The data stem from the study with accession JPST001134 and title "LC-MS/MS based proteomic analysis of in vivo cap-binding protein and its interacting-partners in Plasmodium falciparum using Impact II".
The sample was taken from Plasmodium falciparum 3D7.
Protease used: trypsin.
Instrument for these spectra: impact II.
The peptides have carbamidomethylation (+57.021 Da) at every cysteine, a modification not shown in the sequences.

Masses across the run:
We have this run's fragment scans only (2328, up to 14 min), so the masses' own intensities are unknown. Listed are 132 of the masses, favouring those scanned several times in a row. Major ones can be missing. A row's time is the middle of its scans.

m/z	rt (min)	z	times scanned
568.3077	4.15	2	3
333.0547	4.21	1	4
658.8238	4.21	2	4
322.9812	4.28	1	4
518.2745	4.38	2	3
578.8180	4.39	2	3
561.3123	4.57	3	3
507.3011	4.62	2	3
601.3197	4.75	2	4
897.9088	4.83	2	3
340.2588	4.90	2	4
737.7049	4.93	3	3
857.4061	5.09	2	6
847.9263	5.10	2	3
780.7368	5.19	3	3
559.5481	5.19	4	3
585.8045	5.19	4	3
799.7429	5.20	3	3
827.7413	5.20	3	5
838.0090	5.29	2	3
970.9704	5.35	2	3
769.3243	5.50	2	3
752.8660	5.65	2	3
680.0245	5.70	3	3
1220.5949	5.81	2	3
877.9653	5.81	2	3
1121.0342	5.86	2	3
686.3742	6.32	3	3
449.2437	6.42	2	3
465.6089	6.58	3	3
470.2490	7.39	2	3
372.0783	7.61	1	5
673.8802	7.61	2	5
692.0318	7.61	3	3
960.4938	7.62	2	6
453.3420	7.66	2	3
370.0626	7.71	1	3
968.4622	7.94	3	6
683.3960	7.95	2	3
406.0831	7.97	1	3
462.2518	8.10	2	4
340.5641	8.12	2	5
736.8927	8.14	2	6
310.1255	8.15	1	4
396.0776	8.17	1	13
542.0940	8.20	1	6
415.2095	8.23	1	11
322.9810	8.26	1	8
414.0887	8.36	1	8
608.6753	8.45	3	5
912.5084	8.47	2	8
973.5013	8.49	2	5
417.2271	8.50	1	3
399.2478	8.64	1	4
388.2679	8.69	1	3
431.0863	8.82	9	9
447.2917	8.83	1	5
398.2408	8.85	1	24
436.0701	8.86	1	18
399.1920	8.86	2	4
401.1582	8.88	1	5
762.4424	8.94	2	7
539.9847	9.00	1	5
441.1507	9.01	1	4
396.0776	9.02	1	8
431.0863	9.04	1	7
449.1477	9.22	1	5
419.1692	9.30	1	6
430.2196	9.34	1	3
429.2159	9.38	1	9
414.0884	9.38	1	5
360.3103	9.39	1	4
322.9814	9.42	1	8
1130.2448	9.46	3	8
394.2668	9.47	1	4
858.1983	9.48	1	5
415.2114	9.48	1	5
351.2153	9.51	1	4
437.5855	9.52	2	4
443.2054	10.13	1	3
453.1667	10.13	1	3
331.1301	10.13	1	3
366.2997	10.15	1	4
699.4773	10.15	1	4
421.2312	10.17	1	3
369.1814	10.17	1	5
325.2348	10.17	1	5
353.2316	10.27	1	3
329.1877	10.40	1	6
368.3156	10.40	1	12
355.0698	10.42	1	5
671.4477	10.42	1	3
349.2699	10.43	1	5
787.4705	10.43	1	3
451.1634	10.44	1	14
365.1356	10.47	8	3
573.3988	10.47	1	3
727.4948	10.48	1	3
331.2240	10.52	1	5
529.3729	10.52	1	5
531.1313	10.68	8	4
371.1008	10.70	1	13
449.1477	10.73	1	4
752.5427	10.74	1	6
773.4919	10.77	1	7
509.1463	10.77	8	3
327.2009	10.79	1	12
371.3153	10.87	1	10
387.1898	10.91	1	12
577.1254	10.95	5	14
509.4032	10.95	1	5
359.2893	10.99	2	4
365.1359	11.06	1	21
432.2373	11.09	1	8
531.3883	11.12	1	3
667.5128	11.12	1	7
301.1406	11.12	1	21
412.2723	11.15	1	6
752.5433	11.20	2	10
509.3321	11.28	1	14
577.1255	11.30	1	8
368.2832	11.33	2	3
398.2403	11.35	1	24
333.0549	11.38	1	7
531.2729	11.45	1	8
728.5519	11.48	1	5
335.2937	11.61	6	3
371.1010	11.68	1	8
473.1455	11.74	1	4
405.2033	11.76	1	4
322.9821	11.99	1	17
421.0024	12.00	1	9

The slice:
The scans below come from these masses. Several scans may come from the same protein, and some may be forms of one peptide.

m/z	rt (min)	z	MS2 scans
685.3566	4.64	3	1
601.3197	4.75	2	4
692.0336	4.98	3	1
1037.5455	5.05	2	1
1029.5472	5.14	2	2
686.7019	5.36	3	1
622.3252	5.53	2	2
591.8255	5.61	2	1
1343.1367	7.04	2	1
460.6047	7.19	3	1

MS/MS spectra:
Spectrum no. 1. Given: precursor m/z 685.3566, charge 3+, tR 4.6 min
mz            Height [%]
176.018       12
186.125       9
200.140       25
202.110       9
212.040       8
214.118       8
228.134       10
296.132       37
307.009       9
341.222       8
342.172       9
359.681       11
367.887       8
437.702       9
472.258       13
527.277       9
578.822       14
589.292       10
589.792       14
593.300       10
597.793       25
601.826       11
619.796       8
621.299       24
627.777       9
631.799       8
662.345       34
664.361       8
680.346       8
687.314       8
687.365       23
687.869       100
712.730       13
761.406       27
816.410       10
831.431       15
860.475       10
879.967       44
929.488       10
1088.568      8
Annotation: none
Plausible peptides: no peptide assigned

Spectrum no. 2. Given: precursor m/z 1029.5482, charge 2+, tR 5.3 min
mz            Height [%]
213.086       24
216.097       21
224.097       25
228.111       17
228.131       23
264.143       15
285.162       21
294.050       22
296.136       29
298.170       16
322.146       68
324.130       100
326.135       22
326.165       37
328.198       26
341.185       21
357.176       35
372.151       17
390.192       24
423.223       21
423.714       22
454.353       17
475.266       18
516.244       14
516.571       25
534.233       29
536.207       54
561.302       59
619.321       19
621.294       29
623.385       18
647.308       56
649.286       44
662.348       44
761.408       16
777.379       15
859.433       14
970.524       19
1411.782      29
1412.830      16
Annotation: 561.302: y_5; 662.348: y_6; 761.408: y_7; 1411.782: y_14; 322.146: b_3; 534.233: b_5; 647.308: b_6; 970.524: b_9; 328.198: y_3-H2O; 228.131: IGG internal; 423.223: PDIP internal
Plausible peptides:
* (+26.02)-SAHPDIPIIGGNVVTSQQAK [25%]
Source protein: Inosine-5'-monophosphate dehydrogenase (PF3D7_0920800, Q8I2U5), if the peptide is right

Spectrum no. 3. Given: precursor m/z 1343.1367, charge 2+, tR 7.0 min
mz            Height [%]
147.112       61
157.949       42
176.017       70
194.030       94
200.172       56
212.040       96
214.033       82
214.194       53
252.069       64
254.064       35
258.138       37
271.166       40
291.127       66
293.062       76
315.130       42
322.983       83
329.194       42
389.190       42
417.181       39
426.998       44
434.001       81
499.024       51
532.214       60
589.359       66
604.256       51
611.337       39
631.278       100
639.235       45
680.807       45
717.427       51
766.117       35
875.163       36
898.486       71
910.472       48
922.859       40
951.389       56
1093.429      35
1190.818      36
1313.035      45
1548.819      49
Annotation: 147.112: y_1; 589.359: y_5; 717.427: y_6; 417.181: b_3; 532.214: b_4; 631.278: b_5; 389.190: a_3
Plausible peptides:
* (+42.01)-NM(+15.99)IDVICIDSSQGNSIYQIDTIK [40%]
Source protein: Inosine-5'-monophosphate dehydrogenase (PF3D7_0920800, Q8I2U5), if the peptide is right

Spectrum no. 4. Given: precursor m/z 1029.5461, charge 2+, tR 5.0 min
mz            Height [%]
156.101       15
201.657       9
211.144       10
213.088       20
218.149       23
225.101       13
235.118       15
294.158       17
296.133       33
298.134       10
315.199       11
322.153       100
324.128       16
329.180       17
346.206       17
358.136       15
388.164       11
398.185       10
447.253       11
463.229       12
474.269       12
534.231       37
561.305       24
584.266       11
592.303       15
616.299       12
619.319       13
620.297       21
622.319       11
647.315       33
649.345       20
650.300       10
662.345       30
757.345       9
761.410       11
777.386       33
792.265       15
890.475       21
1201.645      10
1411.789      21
Annotation: 218.149: y_2; 346.206: y_3; 474.269: y_4; 561.305: y_5; 662.345: y_6; 761.410: y_7; 1201.645: y_12; 1411.789: y_14; 322.153: b_3; 534.231: b_5; 647.315: b_6; 649.345: b_13++; 329.180: y_3-NH3; 294.158: a_3; 619.319: a_6; 211.144: IP internal; 213.088: PD internal; 235.118: HP internal; 463.229: HPDI internal
Plausible peptides:
* (+26.02)-SAHPDIPIIGGNVVTSQQAK [85%]
Source protein: Inosine-5'-monophosphate dehydrogenase (PF3D7_0920800, Q8I2U5)

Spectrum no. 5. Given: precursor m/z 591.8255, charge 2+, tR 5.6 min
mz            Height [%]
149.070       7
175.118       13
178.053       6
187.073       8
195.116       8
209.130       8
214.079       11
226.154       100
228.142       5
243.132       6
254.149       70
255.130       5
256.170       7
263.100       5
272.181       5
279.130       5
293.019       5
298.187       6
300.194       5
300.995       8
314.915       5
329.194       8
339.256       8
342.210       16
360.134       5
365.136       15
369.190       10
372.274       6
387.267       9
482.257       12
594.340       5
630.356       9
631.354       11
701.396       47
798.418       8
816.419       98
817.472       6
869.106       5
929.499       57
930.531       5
Annotation: 175.118: y_1; 387.267: y_3; 630.356: y_6; 701.396: y_7; 816.419: y_8; 929.499: y_9; 254.149: b_2; 482.257: b_4; 798.418: y_8-H2O; 226.154: a_2
Plausible peptides:
* (+26.02)-NLIDAGADVLR [85%]
Source protein: Inosine-5'-monophosphate dehydrogenase (PF3D7_0920800, Q8I2U5)

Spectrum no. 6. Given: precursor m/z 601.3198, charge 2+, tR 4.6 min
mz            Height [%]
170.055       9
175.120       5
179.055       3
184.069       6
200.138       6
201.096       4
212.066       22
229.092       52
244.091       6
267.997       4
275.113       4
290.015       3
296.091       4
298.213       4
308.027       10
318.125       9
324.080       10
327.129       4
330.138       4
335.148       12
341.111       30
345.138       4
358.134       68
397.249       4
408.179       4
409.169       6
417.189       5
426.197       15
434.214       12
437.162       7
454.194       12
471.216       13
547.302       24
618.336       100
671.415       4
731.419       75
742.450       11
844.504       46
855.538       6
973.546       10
Annotation: 175.120: y_1; 335.148: y_2; 434.214: y_3; 547.302: y_4; 618.336: y_5; 731.419: y_6; 844.504: y_7; 973.546: y_8; 229.092: b_2; 358.134: b_3; 471.216: b_4; 318.125: y_2-NH3; 417.189: y_3-NH3; 212.066: b_2-NH3; 341.111: b_3-NH3; 454.194: b_4-NH3; 201.096: a_2; 330.138: a_3; 244.091: NE internal; 298.213: LIA internal
Plausible peptides:
* NNELIALVCR [99%]
Source protein: Inosine-5'-monophosphate dehydrogenase (PF3D7_0920800, Q8I2U5)

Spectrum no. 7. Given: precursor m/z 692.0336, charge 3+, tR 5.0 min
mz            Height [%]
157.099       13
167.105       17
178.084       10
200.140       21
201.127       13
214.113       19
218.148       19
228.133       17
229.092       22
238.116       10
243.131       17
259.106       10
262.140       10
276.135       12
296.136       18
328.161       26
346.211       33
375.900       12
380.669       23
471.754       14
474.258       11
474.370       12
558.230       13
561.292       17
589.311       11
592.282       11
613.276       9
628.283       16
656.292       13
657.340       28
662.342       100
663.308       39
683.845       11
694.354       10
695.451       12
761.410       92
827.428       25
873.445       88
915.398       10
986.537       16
Annotation: none
Plausible peptides: no confident match

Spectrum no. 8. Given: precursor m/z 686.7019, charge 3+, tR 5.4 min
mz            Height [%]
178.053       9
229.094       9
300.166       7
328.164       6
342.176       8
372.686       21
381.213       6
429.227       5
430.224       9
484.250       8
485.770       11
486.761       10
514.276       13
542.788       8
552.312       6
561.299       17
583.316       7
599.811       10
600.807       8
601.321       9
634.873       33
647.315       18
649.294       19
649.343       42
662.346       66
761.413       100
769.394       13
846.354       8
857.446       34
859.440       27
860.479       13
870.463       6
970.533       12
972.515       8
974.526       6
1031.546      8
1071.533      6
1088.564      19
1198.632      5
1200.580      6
Annotation: 561.299: y_5; 662.346: y_6; 761.413: y_7; 381.213: y_7++; 860.479: y_8; 974.526: y_9; 1031.546: y_10; 1088.564: y_11; 601.321: y_12++; 647.315: b_6; 372.686: b_7++; 857.446: b_8; 429.227: b_8++; 970.533: b_9; 485.770: b_9++; 514.276: b_10++; 542.788: b_11++; 1198.632: b_12; 599.811: b_12++; 649.343: b_13++; 1071.533: y_11-NH3; 229.094: GGN internal; 342.176: IGGN internal; 552.312: PIIGGN internal
Plausible peptides:
* (+26.02)-SAHPDIPIIGGNVVTSQQAK [40%]
Source protein: Inosine-5'-monophosphate dehydrogenase (PF3D7_0920800, Q8I2U5), if the peptide is right

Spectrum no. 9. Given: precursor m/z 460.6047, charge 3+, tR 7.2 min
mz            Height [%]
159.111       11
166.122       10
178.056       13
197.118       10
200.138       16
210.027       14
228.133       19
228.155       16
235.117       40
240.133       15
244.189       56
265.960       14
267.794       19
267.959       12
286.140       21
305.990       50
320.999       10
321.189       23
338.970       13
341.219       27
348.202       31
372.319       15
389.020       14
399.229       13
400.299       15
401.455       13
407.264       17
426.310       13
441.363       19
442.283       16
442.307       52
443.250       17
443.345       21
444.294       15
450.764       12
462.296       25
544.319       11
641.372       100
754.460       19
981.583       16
Annotation: 407.264: y_3; 544.319: y_4; 641.372: y_5; 321.189: y_5++; 754.460: y_6; 981.583: y_8; 286.140: b_3; 399.229: b_4; 341.219: LNL internal; 348.202: IPH internal
Plausible peptides:
* (+42.01)-GSVLNLIPHLFK [80%]
Source protein: Inosine-5'-monophosphate dehydrogenase (PF3D7_0920800, Q8I2U5), if the peptide is right

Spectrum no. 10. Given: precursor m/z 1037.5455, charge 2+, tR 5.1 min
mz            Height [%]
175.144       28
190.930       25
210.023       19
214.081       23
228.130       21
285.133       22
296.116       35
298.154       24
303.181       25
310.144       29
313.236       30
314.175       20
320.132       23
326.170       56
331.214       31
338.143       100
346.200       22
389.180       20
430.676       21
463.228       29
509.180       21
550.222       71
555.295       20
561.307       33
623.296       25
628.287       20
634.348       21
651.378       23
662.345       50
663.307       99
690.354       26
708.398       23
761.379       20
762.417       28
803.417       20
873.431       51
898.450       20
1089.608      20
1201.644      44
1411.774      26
Annotation: 346.200: y_3; 561.307: y_5; 662.345: y_6; 1201.644: y_12; 1411.774: y_14; 338.143: b_3; 550.222: b_5; 663.307: b_6; 873.431: b_8; 320.132: b_3-H2O; 310.144: a_3; 326.170: PDI internal; 463.228: HPDI internal
Plausible peptides:
* (+42.01)-SAHPDIPIIGGNVVTSQQAK [35%]
Source protein: Inosine-5'-monophosphate dehydrogenase (PF3D7_0920800, Q8I2U5), if the peptide is right

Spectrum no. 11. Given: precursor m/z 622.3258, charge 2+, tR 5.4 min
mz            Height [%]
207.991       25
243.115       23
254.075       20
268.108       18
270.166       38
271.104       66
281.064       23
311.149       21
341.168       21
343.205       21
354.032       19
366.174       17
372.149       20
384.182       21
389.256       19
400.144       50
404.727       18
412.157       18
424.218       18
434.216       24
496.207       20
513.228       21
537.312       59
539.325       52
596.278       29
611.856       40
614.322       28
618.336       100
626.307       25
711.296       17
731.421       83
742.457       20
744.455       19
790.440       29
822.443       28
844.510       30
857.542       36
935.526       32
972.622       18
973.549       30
Against scan 6, the neutral mass is about 42.01 Da heavier. Recurring here: scan 6's y_3, y_5, y_6, y_7 and y_8. Shifted by that mass: that scan's b_2 to 271.104, b_3 to 400.144, b_4 to 513.228.
Annotation: 434.216: y_3; 618.336: y_5; 731.421: y_6; 844.510: y_7; 973.549: y_8; 271.104: b_2; 400.144: b_3; 513.228: b_4; 626.307: b_5; 254.075: b_2-NH3; 496.207: b_4-NH3; 372.149: a_3
Plausible peptides:
* (+42.01)-NNELIALVCR [70%]
Source protein: Inosine-5'-monophosphate dehydrogenase (PF3D7_0920800, Q8I2U5), if the peptide is right

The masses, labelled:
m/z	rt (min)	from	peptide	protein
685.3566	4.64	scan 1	unknown	-
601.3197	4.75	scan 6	NNELIALVCR	Inosine-5'-monophosphate dehydrogenase (Q8I2U5)
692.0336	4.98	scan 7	unknown	-
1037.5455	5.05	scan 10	(+42.01)-SAHPDIPIIGGNVVTSQQAK (only a guess)	Inosine-5'-monophosphate dehydrogenase (Q8I2U5), if the peptide is right
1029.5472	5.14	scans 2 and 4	(+26.02)-SAHPDIPIIGGNVVTSQQAK	Inosine-5'-monophosphate dehydrogenase (Q8I2U5)
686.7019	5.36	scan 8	(+26.02)-SAHPDIPIIGGNVVTSQQAK (only a guess)	Inosine-5'-monophosphate dehydrogenase (Q8I2U5), if the peptide is right
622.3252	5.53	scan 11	(+42.01)-NNELIALVCR (uncertain)	Inosine-5'-monophosphate dehydrogenase (Q8I2U5), if the peptide is right
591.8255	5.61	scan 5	(+26.02)-NLIDAGADVLR	Inosine-5'-monophosphate dehydrogenase (Q8I2U5)
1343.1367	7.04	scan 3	(+42.01)-NM(+15.99)IDVICIDSSQGNSIYQIDTIK (only a guess)	Inosine-5'-monophosphate dehydrogenase (Q8I2U5), if the peptide is right
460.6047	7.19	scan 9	(+42.01)-GSVLNLIPHLFK (uncertain)	Inosine-5'-monophosphate dehydrogenase (Q8I2U5), if the peptide is right

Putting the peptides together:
- Scans 4, 5 and 6: 3 peptides of Inosine-5'-monophosphate dehydrogenase (PF3D7_0920800, Q8I2U5). These scans cover residues 198-207 and 275-305 of its 510 residues. Scans 2, 3, 8, 9, 10 and 11 may belong here too.